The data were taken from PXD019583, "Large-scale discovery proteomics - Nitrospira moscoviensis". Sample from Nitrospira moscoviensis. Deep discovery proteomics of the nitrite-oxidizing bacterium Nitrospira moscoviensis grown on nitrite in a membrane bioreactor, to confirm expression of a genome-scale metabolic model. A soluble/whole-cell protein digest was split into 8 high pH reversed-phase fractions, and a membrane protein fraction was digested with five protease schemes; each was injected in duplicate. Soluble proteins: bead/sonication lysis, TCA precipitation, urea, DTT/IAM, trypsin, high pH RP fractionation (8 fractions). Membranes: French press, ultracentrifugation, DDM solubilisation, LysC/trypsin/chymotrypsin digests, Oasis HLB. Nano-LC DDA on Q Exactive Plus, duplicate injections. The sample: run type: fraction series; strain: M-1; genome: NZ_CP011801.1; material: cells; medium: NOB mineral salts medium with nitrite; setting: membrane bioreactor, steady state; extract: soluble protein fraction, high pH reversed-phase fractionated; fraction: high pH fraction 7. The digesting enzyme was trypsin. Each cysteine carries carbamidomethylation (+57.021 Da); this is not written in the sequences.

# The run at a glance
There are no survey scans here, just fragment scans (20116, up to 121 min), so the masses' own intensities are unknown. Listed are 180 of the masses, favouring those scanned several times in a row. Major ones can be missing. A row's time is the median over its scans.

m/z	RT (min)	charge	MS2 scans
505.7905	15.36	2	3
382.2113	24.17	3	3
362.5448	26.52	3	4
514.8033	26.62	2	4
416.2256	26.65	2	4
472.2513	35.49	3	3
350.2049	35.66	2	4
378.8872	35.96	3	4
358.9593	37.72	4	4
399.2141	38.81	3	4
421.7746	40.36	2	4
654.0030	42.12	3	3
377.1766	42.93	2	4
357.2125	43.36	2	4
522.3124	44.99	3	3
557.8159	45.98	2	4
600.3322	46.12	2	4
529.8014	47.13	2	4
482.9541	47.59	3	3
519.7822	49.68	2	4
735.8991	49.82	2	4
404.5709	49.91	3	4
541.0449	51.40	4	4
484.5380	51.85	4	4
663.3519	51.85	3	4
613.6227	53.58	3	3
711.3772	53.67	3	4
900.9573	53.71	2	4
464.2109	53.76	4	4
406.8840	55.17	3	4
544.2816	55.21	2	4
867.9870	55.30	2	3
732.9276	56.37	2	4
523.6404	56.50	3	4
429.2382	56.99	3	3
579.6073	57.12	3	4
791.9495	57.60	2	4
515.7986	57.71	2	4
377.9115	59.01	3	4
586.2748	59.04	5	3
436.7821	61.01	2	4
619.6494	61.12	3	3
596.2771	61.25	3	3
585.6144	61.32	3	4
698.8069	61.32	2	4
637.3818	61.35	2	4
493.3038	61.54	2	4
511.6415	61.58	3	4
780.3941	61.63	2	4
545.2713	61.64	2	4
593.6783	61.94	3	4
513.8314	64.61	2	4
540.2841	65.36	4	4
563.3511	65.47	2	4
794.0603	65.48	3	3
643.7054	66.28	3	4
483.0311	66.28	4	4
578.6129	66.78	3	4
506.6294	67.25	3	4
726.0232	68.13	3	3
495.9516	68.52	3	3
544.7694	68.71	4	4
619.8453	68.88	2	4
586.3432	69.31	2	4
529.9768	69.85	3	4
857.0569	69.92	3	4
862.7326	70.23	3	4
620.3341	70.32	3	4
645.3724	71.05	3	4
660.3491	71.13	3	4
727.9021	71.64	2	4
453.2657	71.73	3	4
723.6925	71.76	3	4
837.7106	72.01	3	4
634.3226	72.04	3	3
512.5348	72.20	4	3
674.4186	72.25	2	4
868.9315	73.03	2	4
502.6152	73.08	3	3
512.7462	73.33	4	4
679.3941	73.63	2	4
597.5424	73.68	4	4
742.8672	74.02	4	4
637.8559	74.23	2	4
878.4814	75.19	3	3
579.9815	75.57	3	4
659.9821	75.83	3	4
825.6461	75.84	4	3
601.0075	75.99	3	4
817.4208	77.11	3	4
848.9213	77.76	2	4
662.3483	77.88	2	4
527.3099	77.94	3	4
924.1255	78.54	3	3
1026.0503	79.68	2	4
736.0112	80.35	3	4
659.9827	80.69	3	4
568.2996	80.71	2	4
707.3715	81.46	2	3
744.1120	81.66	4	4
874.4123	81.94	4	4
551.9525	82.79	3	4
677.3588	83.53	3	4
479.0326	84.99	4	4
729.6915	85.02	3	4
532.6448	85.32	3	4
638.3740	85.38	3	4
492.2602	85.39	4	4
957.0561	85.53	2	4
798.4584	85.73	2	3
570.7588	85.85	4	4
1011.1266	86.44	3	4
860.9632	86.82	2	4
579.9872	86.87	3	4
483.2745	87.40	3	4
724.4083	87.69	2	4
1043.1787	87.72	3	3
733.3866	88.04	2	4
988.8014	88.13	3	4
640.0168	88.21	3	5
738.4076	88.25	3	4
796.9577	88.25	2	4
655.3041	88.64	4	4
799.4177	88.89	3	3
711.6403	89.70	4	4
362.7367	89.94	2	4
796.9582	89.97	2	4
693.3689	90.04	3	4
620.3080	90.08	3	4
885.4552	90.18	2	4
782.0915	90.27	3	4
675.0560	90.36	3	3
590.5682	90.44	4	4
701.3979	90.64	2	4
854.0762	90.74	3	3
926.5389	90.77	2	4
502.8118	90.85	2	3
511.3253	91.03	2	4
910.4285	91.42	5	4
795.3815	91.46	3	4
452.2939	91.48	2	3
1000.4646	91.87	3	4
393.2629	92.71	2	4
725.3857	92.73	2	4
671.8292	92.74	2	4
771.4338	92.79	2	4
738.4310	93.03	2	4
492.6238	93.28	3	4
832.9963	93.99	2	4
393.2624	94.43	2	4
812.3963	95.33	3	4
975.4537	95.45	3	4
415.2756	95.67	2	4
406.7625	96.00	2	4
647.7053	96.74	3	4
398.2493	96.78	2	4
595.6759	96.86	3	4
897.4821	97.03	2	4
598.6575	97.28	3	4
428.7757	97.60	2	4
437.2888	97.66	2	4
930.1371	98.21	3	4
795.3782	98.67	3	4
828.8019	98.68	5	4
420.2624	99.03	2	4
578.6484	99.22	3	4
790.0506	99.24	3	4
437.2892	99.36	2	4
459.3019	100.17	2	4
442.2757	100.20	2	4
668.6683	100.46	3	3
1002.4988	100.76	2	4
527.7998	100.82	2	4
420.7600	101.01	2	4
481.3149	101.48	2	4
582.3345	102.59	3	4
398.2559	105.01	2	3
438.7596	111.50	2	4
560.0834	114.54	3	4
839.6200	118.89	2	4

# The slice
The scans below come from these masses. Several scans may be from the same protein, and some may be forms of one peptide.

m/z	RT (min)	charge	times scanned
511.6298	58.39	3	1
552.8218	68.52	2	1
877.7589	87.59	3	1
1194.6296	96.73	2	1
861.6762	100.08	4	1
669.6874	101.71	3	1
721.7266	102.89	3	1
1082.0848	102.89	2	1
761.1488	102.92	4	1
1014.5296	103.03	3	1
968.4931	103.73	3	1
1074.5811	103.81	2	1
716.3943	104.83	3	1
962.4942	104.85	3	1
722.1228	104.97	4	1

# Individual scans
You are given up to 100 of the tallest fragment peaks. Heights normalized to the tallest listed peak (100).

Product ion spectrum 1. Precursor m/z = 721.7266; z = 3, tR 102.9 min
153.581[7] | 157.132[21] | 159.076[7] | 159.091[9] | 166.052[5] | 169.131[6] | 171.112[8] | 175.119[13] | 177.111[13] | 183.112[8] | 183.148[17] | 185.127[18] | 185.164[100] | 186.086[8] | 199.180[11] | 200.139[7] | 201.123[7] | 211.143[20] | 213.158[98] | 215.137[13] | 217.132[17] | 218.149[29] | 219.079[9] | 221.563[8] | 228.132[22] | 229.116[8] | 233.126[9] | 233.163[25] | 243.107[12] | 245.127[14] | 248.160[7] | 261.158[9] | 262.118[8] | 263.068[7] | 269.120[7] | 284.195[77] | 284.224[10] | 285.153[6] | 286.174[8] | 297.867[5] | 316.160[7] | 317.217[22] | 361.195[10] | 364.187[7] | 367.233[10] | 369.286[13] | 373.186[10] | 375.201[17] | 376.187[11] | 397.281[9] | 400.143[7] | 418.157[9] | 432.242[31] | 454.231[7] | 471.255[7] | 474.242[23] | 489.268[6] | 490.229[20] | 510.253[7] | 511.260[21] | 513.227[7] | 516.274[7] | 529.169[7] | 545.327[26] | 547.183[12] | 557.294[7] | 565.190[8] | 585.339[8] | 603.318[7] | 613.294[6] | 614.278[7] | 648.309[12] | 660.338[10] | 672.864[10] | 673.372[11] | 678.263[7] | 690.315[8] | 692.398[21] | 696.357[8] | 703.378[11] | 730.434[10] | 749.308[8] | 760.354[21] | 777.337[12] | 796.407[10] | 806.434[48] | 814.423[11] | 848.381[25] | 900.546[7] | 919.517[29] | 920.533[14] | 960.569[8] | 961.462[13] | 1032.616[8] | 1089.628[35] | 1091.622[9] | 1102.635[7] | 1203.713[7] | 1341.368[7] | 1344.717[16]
Labelled peaks: a(2) (185.164), b(2) (213.158), b(3) (284.195), y(7) (806.434), y(10) (1089.628), y(4) (432.242), y(8) (919.517), y(2) (218.149), y(5) (545.327), y(3) (317.217), y(6) (692.398), NFLD internal (490.229), LNF internal (375.201), a(4) (369.286), b(10) (961.462), FLD internal (376.187), b(9) (814.423), b(9)-H2O (796.407), b(4) (397.281), y(9) (1032.616), AIT internal (286.174), y(2)-H2O (200.139), y(2)-NH3 (201.123)
Top hit: VIAITGGSDM(ox)IGILNFLDVAK
Estimated confidence: 0.99
From: Signal transduction response regulator, receiver domain (NITMOv2_0172, A0A0K2G7M4)

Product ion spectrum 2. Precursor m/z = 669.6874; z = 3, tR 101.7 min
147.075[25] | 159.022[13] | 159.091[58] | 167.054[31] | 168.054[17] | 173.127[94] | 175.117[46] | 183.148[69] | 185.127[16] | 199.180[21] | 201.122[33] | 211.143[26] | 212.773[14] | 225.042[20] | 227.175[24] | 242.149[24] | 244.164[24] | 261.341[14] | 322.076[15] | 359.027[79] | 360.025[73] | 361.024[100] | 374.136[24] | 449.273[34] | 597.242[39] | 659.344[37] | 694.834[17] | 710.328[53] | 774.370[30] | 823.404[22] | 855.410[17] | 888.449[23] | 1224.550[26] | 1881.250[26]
Labelled peaks: none
Top hit: none found

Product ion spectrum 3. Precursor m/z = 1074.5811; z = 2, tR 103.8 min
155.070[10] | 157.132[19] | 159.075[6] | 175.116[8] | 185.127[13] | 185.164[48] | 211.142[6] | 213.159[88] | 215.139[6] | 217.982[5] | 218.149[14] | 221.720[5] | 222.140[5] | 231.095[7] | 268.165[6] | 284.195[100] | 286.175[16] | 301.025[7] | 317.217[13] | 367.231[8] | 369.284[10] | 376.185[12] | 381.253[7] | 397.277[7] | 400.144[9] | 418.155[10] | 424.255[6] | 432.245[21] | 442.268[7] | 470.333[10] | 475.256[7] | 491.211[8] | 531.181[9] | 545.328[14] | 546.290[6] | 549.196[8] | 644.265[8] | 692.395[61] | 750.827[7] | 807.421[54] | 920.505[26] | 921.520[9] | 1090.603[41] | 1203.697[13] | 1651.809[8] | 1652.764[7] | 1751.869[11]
Against scan 1, the neutral mass is about 15.01 Da lighter. Shared peaks include scan 1's b(2), b(3), b(4), y(2), y(3), y(4), y(5) and y(6).
Labelled peaks: b(3) (284.195), b(2) (213.159), y(6) (692.395), y(7) (807.421), a(2) (185.164), y(10) (1090.603), y(8) (920.505), y(4) (432.245), IA-CO internal (157.132), AIT internal (286.175), y(5) (545.328), y(2) (218.149), IA internal (185.127), y(3) (317.217), y(11) (1203.697), LN(deam)F internal (376.185), y(17) (1751.869), a(4) (369.284), N(deam)FLD internal (491.211), b(4) (397.277), FLDV internal (475.256), TG internal (159.075), IT internal (215.139), AIT-H2O internal (268.165)
Top hit: VIAITGGSDMIGILN(deam)FLDVAK
Estimated confidence: 0.99
From: Signal transduction response regulator, receiver domain (NITMOv2_0172, A0A0K2G7M4)

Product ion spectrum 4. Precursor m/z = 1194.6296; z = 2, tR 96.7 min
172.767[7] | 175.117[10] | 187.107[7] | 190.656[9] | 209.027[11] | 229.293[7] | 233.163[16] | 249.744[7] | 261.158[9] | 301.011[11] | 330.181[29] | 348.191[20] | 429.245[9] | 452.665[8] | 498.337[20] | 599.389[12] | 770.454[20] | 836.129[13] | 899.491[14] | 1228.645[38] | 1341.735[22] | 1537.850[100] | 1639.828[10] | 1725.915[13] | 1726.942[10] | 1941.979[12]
Labelled peaks: y(14) (1537.850), y(11) (1228.645), b(3)-H2O (330.181), y(12) (1341.735), y(4) (498.337), b(3) (348.191), y(7) (770.454), a(2) (233.163), y(8) (899.491), y(16) (1725.915), y(5) (599.389), y(18) (1941.979), y(1) (175.117), b(2) (261.158), b(4)-H2O (429.245), SV internal (187.107)
Top hit: FLSVTDSTPVISLEEGNTPLIR
Estimated confidence: 0.99
From: Threonine synthase (thrC, A0A0K2GIS5)

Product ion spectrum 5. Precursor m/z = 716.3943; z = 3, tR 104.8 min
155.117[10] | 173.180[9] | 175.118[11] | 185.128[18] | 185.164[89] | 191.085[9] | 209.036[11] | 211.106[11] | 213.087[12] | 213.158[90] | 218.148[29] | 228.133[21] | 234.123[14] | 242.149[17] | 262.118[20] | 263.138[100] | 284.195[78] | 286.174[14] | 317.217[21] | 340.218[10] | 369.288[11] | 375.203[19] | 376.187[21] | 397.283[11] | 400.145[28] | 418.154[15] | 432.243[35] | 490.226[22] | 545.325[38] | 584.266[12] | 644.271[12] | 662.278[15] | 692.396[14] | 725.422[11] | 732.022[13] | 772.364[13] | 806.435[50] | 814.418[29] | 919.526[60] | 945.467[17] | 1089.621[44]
Relative to scan 3, this peptide measures about 0.99 Da lighter. The peaks in common include scan 3's b(2), b(3), b(4), y(2), y(3), y(4), y(5) and y(6). Moved by the same mass: scan 3's y(7) to 806.435, y(8) to 919.526, y(10) to 1089.621.
Labelled peaks: b(2) (213.158), a(2) (185.164), b(3) (284.195), y(8) (919.526), y(7) (806.435), y(10) (1089.621), y(5) (545.325), y(4) (432.243), b(9) (814.418), y(2) (218.148), NFLD internal (490.226), LN internal (228.133), FLD internal (376.187), y(3) (317.217), NF internal (262.118), LNF internal (375.203), IA internal (185.128), b(10) (945.467), y(6) (692.396), NF-CO internal (234.123), AIT internal (286.174), b(4) (397.283)
Top hit: VIAITGGSDMIGILNFLDVAK
Estimated confidence: 0.99
From: Signal transduction response regulator, receiver domain (NITMOv2_0172, A0A0K2G7M4)

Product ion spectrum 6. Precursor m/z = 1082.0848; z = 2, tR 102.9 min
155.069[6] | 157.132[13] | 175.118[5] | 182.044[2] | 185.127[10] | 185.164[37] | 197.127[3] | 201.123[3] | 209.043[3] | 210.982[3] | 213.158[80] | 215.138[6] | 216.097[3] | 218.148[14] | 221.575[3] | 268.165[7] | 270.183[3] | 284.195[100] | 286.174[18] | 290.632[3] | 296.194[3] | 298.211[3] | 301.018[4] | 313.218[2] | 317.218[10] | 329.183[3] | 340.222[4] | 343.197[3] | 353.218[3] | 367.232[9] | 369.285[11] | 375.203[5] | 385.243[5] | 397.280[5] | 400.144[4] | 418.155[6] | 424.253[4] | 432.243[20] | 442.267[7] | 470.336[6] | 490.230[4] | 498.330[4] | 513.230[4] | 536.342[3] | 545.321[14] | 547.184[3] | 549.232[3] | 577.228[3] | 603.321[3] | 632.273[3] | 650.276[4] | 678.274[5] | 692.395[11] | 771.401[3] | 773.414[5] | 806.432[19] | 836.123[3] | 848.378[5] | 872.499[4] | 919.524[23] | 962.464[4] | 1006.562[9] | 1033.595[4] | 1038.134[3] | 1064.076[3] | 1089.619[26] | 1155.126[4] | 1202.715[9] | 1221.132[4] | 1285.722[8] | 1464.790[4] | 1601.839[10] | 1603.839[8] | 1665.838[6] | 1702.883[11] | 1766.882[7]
The same neutral mass as scan 1, in a different charge state and at about the same time. Recurring here: that scan's y(2), y(3), y(4), y(5), y(6), y(7), y(8) and y(10).
Labelled peaks: b(3) (284.195), b(2) (213.158), a(2) (185.164), y(10) (1089.619), y(8) (919.524), y(4) (432.243), y(7) (806.432), AIT internal (286.174), y(2) (218.148), y(5) (545.321), IA-CO internal (157.132), a(4) (369.285), y(6) (692.395), y(17)-CH4SO (1702.883), IA internal (185.127), y(3) (317.218), b(16)-NH3 (1601.839), y(11) (1202.715), AIT-H2O internal (268.165), y(17) (1766.882), IT internal (215.138), y(16) (1665.838), b(4) (397.280), LNF internal (375.203), NFLD internal (490.230), y(13) (1464.790), b(5) (498.330), ITGG internal (329.183), IAI internal (298.211), IT-H2O internal (197.127), AITG internal (343.197), TGG internal (216.097), y(2)-NH3 (201.123)
Top hit: VIAITGGSDM(ox)IGILNFLDVAK
Estimated confidence: 0.99
From: Signal transduction response regulator, receiver domain (NITMOv2_0172, A0A0K2G7M4)

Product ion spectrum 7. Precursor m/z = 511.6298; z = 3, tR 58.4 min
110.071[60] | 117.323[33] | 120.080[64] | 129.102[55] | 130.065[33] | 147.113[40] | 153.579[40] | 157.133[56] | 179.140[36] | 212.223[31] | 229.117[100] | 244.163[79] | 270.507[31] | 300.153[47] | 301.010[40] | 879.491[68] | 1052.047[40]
Labelled peaks: b(2) (229.117), y(2) (244.163), y(8) (879.491), imm. H (110.071), y(1)-H2O (129.102), b(3) (300.153), y(1) (147.113)
Top hit: IDAILQSHLGQLPK
Estimated confidence: 0.90
From: histidine kinase (NITMOv2_3002, A0A0K2GFP7)

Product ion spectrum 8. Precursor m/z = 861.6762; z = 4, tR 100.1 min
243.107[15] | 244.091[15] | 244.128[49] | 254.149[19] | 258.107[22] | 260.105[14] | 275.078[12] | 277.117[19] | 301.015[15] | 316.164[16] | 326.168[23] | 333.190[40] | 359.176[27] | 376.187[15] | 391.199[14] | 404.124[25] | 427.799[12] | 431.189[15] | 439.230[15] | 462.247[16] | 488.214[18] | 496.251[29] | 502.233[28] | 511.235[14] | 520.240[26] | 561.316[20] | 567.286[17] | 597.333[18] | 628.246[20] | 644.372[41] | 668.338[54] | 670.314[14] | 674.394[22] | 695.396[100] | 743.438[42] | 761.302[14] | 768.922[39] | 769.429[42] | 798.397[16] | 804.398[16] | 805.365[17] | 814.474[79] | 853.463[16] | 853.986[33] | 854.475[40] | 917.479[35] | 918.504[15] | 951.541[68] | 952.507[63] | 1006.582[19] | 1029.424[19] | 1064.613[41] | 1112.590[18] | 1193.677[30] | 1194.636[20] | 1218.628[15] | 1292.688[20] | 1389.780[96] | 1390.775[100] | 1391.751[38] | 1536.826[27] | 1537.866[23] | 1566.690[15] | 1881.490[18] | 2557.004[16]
Labelled peaks: y(8) (952.507), y(5) (668.338), b(3) (244.128), y(2) (333.190), y(3) (496.251), b(5)-H2O (502.233), b(5) (520.240), y(4) (567.286), y(2)-NH3 (316.164), y(17)-NH3++ (918.504), y(7)-H2O++ (439.230), b(4) (391.199)
Top hit: TAAFEVCDQLGDAPNLHVLPVGNAGNITAYWK at M+2
Estimated confidence: 0.85
From: Threonine synthase (thrC, A0A0K2GIS5)

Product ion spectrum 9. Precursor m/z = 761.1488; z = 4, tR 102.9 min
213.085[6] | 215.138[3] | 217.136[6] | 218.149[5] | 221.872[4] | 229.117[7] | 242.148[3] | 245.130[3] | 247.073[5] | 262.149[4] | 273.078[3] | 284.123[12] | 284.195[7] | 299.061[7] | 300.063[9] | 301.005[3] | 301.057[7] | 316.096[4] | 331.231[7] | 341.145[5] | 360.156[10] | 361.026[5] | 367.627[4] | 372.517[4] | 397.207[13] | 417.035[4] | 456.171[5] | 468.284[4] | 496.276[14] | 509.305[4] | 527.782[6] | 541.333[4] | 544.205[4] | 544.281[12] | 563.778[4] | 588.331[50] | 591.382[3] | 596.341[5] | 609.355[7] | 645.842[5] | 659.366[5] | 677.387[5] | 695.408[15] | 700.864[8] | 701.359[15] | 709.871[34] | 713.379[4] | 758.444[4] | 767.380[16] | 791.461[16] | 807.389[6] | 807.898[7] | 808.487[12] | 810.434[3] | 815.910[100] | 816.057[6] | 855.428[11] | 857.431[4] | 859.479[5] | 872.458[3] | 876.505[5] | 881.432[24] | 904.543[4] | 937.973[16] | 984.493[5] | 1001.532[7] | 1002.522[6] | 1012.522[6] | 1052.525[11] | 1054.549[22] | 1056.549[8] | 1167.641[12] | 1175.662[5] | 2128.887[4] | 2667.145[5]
Labelled peaks: y(14)++ (815.910), y(10)++ (588.331), y(12)++ (709.871), y(15)++ (881.432), b(10) (1054.549), y(16)++ (937.973), b(8)-NH3 (791.461), y(13)++ (767.380), b(7) (695.408), y(12)-NH3++ (701.359), PADLV internal (496.276), PADL internal (397.207), y(14)+++ (544.281), b(11) (1167.641), PAD internal (284.123), b(8) (808.487), IMD internal (360.156), y(12)-H2O++ (700.864), DL internal (229.117), PADLVI internal (609.355), y(14)-NH3++ 13C (807.898), PD internal (213.085), b(10)++ (527.782), y(14)-NH3++ (807.389), IM-CO internal (217.136), PDQ internal (341.145), b(6) (596.341), y(7) (876.505), PDQD internal (456.171), y(7)-NH3 (859.479), MD internal (247.073), y(5)-NH3 (659.366), b(7)-H2O (677.387), y(11)++ (645.842), y(10) (1175.662), TL internal (215.138), IM internal (245.130)
Top hit: AKPADLVIMDILMPDQDGLESIMTLRR
Estimated confidence: 0.90
From: Signal transduction response regulator, receiver domain (NITMOv2_0172, A0A0K2G7M4)
Probable co-eluting peptide: IAVITGVNGQDGSYLAEFLLAK (3+), giving y(2) (218.149), b(3) (284.195), y(3) (331.231), y(5) (591.382), y(8) (904.543)

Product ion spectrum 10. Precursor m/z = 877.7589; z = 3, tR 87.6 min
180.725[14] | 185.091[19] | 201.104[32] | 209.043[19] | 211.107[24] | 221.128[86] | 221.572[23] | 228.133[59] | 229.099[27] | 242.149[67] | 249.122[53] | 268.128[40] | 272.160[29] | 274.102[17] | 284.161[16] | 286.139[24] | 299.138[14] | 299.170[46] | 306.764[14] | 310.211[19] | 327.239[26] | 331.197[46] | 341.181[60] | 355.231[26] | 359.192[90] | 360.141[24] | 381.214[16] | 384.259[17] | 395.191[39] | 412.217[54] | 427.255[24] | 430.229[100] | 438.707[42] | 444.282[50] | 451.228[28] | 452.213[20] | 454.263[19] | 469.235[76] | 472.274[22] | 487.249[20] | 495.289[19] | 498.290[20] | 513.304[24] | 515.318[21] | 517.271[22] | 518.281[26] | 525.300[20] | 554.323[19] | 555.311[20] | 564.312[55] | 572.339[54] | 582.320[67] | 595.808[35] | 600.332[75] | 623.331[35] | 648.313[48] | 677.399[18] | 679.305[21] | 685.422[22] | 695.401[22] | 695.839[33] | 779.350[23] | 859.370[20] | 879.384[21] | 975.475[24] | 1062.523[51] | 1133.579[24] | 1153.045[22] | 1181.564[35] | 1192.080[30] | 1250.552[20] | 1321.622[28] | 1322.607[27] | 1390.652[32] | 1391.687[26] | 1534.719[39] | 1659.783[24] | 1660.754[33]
Labelled peaks: a(2) (221.128), b(2) (249.122), y(5) (648.313), y(7)++ (438.707), y(15) (1534.719), y(23)++ (1192.080), y(12) (1321.622), y(8) (975.475), y(6) (779.350), y(4) (517.271), y(7)-NH3 (859.370), y(11) (1250.552)
Top hit: FTPSTLLAEHGGVAGMSVPMMVQDR
Estimated confidence: 0.90
From: histidine kinase (NITMOv2_3002, A0A0K2GFP7)

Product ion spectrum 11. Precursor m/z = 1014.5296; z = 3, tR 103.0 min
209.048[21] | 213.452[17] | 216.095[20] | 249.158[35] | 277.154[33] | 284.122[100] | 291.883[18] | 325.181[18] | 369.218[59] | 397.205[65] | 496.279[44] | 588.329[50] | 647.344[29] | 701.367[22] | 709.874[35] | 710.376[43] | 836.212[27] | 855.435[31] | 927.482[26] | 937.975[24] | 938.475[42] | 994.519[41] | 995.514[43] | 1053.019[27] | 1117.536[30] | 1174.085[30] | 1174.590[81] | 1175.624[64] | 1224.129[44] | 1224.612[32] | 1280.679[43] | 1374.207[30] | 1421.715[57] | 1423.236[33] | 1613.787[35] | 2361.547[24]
Same neutral mass as scan 9, at another charge and at about the same time. Shared peaks include scan 9's y(10)++, y(12)++ and y(16)++.
Labelled peaks: PAD internal (284.122), b(22)-H2O++ (1174.590), PADL internal (397.205), y(25)++ (1421.715), y(10)++ (588.329), y(12)++ 13C (710.376), y(16)++ 13C (938.475), y(17)++ (994.519), y(12)++ (709.874), y(14)-NH3 (1613.787), y(19)++ (1117.536), y(20)++ (1174.085), y(16)++ (937.975), y(12)-NH3++ (701.367)
Top hit: AKPADLVIMDILMPDQDGLESIMTLRR
Estimated confidence: 0.90
From: Signal transduction response regulator, receiver domain (NITMOv2_0172, A0A0K2G7M4)

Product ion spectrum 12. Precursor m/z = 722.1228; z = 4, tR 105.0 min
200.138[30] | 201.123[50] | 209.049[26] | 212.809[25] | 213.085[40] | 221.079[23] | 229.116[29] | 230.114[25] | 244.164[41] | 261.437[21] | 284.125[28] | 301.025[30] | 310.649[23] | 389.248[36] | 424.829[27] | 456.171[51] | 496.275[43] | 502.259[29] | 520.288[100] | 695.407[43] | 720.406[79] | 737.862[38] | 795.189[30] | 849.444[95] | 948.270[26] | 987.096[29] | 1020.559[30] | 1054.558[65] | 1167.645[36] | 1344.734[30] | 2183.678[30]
Compared with scan 9, this peptide measures about 156.10 Da lighter. Recurring here: that scan's b(7), b(10) and b(11). Shifted by that mass, divided by the ion's charge: that scan's y(7) to 720.406 (y(6) here), y(14)++ to 737.862 (y(13)++ here).
Labelled peaks: y(4) (520.288), y(7) (849.444), y(6) (720.406), b(10) (1054.558), PDQD internal (456.171), SI internal (201.123), b(7) (695.407), PADLV internal (496.275), PD internal (213.085), y(13)++ (737.862), y(3) (389.248), b(11) (1167.645), b(2) (200.138), DL internal (229.116), PAD internal (284.125)
Top hit: AKPADLVIMDILMPDQDGLESIMTLR
Estimated confidence: 0.90
From: Signal transduction response regulator, receiver domain (NITMOv2_0172, A0A0K2G7M4)

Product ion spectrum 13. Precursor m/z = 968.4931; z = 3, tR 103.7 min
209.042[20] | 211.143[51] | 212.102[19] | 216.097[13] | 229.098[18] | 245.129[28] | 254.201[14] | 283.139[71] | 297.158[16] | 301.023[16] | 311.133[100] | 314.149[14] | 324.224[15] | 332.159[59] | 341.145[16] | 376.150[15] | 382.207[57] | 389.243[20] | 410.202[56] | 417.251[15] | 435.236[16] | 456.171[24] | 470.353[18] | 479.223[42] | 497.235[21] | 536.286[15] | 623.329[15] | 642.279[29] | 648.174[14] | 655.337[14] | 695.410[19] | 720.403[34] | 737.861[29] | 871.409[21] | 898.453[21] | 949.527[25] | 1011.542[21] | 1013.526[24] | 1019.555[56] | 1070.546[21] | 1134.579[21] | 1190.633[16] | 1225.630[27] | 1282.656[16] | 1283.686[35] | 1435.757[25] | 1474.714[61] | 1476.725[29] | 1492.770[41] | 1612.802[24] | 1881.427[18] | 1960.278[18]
Labelled peaks: y(13) (1474.714), y(9) (1019.555), y(6) (720.403), y(13)++ (737.861), y(10) (1134.579), b(10) (1070.546), y(3) (389.243), b(7) (695.410)
Top hit: AKPADLVIM(ox)DILMPDQDGLESIMTLR at M+2
Estimated confidence: 0.85
From: Signal transduction response regulator, receiver domain (NITMOv2_0172, A0A0K2G7M4)

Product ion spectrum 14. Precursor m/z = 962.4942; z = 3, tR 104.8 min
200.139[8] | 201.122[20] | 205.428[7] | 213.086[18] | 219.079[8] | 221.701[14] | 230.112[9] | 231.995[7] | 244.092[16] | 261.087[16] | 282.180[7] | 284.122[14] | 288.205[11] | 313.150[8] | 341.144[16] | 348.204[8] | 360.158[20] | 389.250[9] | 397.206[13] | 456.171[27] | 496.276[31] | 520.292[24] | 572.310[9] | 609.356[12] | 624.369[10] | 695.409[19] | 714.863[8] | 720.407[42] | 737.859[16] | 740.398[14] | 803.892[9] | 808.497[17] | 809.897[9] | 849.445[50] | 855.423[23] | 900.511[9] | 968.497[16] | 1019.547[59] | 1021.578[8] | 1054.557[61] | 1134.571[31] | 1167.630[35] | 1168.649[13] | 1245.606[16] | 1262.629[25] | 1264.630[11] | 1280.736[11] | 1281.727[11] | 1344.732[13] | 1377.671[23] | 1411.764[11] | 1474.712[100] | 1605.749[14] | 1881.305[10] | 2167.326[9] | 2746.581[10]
Same neutral mass as scan 12, at another charge and at about the same time. Recurring here: that scan's b(7), b(10), b(11), y(3), y(4), y(6), y(7) and y(13)++.
Labelled peaks: y(13) (1474.712), b(10) (1054.557), y(9) (1019.547), y(7) (849.445), y(6) (720.407), b(11) (1167.630), y(10) (1134.571), PADLV internal (496.276), PDQD internal (456.171), y(11) (1262.629), y(4) (520.292), y(12) (1377.671), SI internal (201.122), IMD internal (360.158), b(7) (695.409), PD internal (213.086), b(8) (808.497), DQ internal (244.092), y(11)-NH3 (1245.606), y(13)++ (737.859), PDQ internal (341.144), PAD internal (284.122), y(14) (1605.749), PADL internal (397.206), PADLVI internal (609.356), b(13) (1411.764), y(2) (288.205), b(12) (1280.736), y(3) (389.250), b(2) (200.139), b(7)++ (348.204)
Top hit: AKPADLVIMDILMPDQDGLESIMTLR
Estimated confidence: 0.99
From: Signal transduction response regulator, receiver domain (NITMOv2_0172, A0A0K2G7M4)

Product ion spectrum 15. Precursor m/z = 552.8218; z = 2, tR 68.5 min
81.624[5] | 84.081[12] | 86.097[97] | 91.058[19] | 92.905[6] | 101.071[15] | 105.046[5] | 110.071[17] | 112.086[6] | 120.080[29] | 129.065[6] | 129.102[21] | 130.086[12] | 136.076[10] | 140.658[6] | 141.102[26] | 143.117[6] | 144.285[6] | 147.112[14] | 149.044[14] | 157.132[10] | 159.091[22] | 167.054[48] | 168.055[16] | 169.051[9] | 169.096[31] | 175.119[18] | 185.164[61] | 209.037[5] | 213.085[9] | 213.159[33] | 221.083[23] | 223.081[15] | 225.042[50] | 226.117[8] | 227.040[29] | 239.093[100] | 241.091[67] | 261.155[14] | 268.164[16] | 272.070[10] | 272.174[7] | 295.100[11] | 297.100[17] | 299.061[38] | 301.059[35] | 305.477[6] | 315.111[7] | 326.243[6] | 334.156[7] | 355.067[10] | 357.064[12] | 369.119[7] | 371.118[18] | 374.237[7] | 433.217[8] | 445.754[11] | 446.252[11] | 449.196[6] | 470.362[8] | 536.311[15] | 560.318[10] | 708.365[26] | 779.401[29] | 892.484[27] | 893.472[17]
Labelled peaks: imm. L/I (86.097), a(2) (185.164), b(2) (213.159), imm. F (120.080), y(7) (779.401), y(8) (892.484), y(6) (708.365), y(1) (175.119), imm. R-NH3 (112.086), b(3) (326.243)
Top hit: LVLAGDTLFR
Estimated confidence: 0.99
From: Putative Hydrolase, beta-lactamase-like (NITMOv2_3709, A0A0K2GGN3)

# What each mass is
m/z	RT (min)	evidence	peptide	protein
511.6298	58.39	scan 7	IDAILQSHLGQLPK	histidine kinase (A0A0K2GFP7)
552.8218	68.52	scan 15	LVLAGDTLFR	Putative Hydrolase, beta-lactamase-like (A0A0K2GGN3)
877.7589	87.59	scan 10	FTPSTLLAEHGGVAGMSVPMMVQDR	histidine kinase (A0A0K2GFP7)
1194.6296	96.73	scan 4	FLSVTDSTPVISLEEGNTPLIR	thrC
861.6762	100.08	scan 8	TAAFEVCDQLGDAPNLHVLPVGNAGNITAYWK at M+2	thrC
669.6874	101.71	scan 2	no label	-
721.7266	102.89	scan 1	VIAITGGSDM(ox)IGILNFLDVAK	Signal transduction response regulator, receiver domain (A0A0K2G7M4)
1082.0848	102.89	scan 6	VIAITGGSDM(ox)IGILNFLDVAK	Signal transduction response regulator, receiver domain (A0A0K2G7M4)
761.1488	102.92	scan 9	AKPADLVIMDILMPDQDGLESIMTLRR	Signal transduction response regulator, receiver domain (A0A0K2G7M4)
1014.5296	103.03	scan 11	AKPADLVIMDILMPDQDGLESIMTLRR	Signal transduction response regulator, receiver domain (A0A0K2G7M4)
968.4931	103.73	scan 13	AKPADLVIM(ox)DILMPDQDGLESIMTLR at M+2	Signal transduction response regulator, receiver domain (A0A0K2G7M4)
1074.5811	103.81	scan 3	VIAITGGSDMIGILN(deam)FLDVAK	Signal transduction response regulator, receiver domain (A0A0K2G7M4)
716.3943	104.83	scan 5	VIAITGGSDMIGILNFLDVAK	Signal transduction response regulator, receiver domain (A0A0K2G7M4)
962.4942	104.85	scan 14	AKPADLVIMDILMPDQDGLESIMTLR	Signal transduction response regulator, receiver domain (A0A0K2G7M4)
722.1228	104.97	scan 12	AKPADLVIMDILMPDQDGLESIMTLR	Signal transduction response regulator, receiver domain (A0A0K2G7M4)

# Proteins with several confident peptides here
- Scans 1, 3, 5, 6, 9, 11, 12, 13 and 14: 3 peptides of Signal transduction response regulator, receiver domain (NITMOv2_0172, A0A0K2G7M4). These scans cover residues 43-69 and 76-96 of its 123 residues.
- Scans 4 and 8: 2 peptides of Threonine synthase (thrC, A0A0K2GIS5). These scans cover residues 14-35 and 168-199 of its 352 residues.
- Scans 7 and 10: 2 peptides of histidine kinase (NITMOv2_3002, A0A0K2GFP7). These scans cover residues 248-272 and 496-509 of its 667 residues.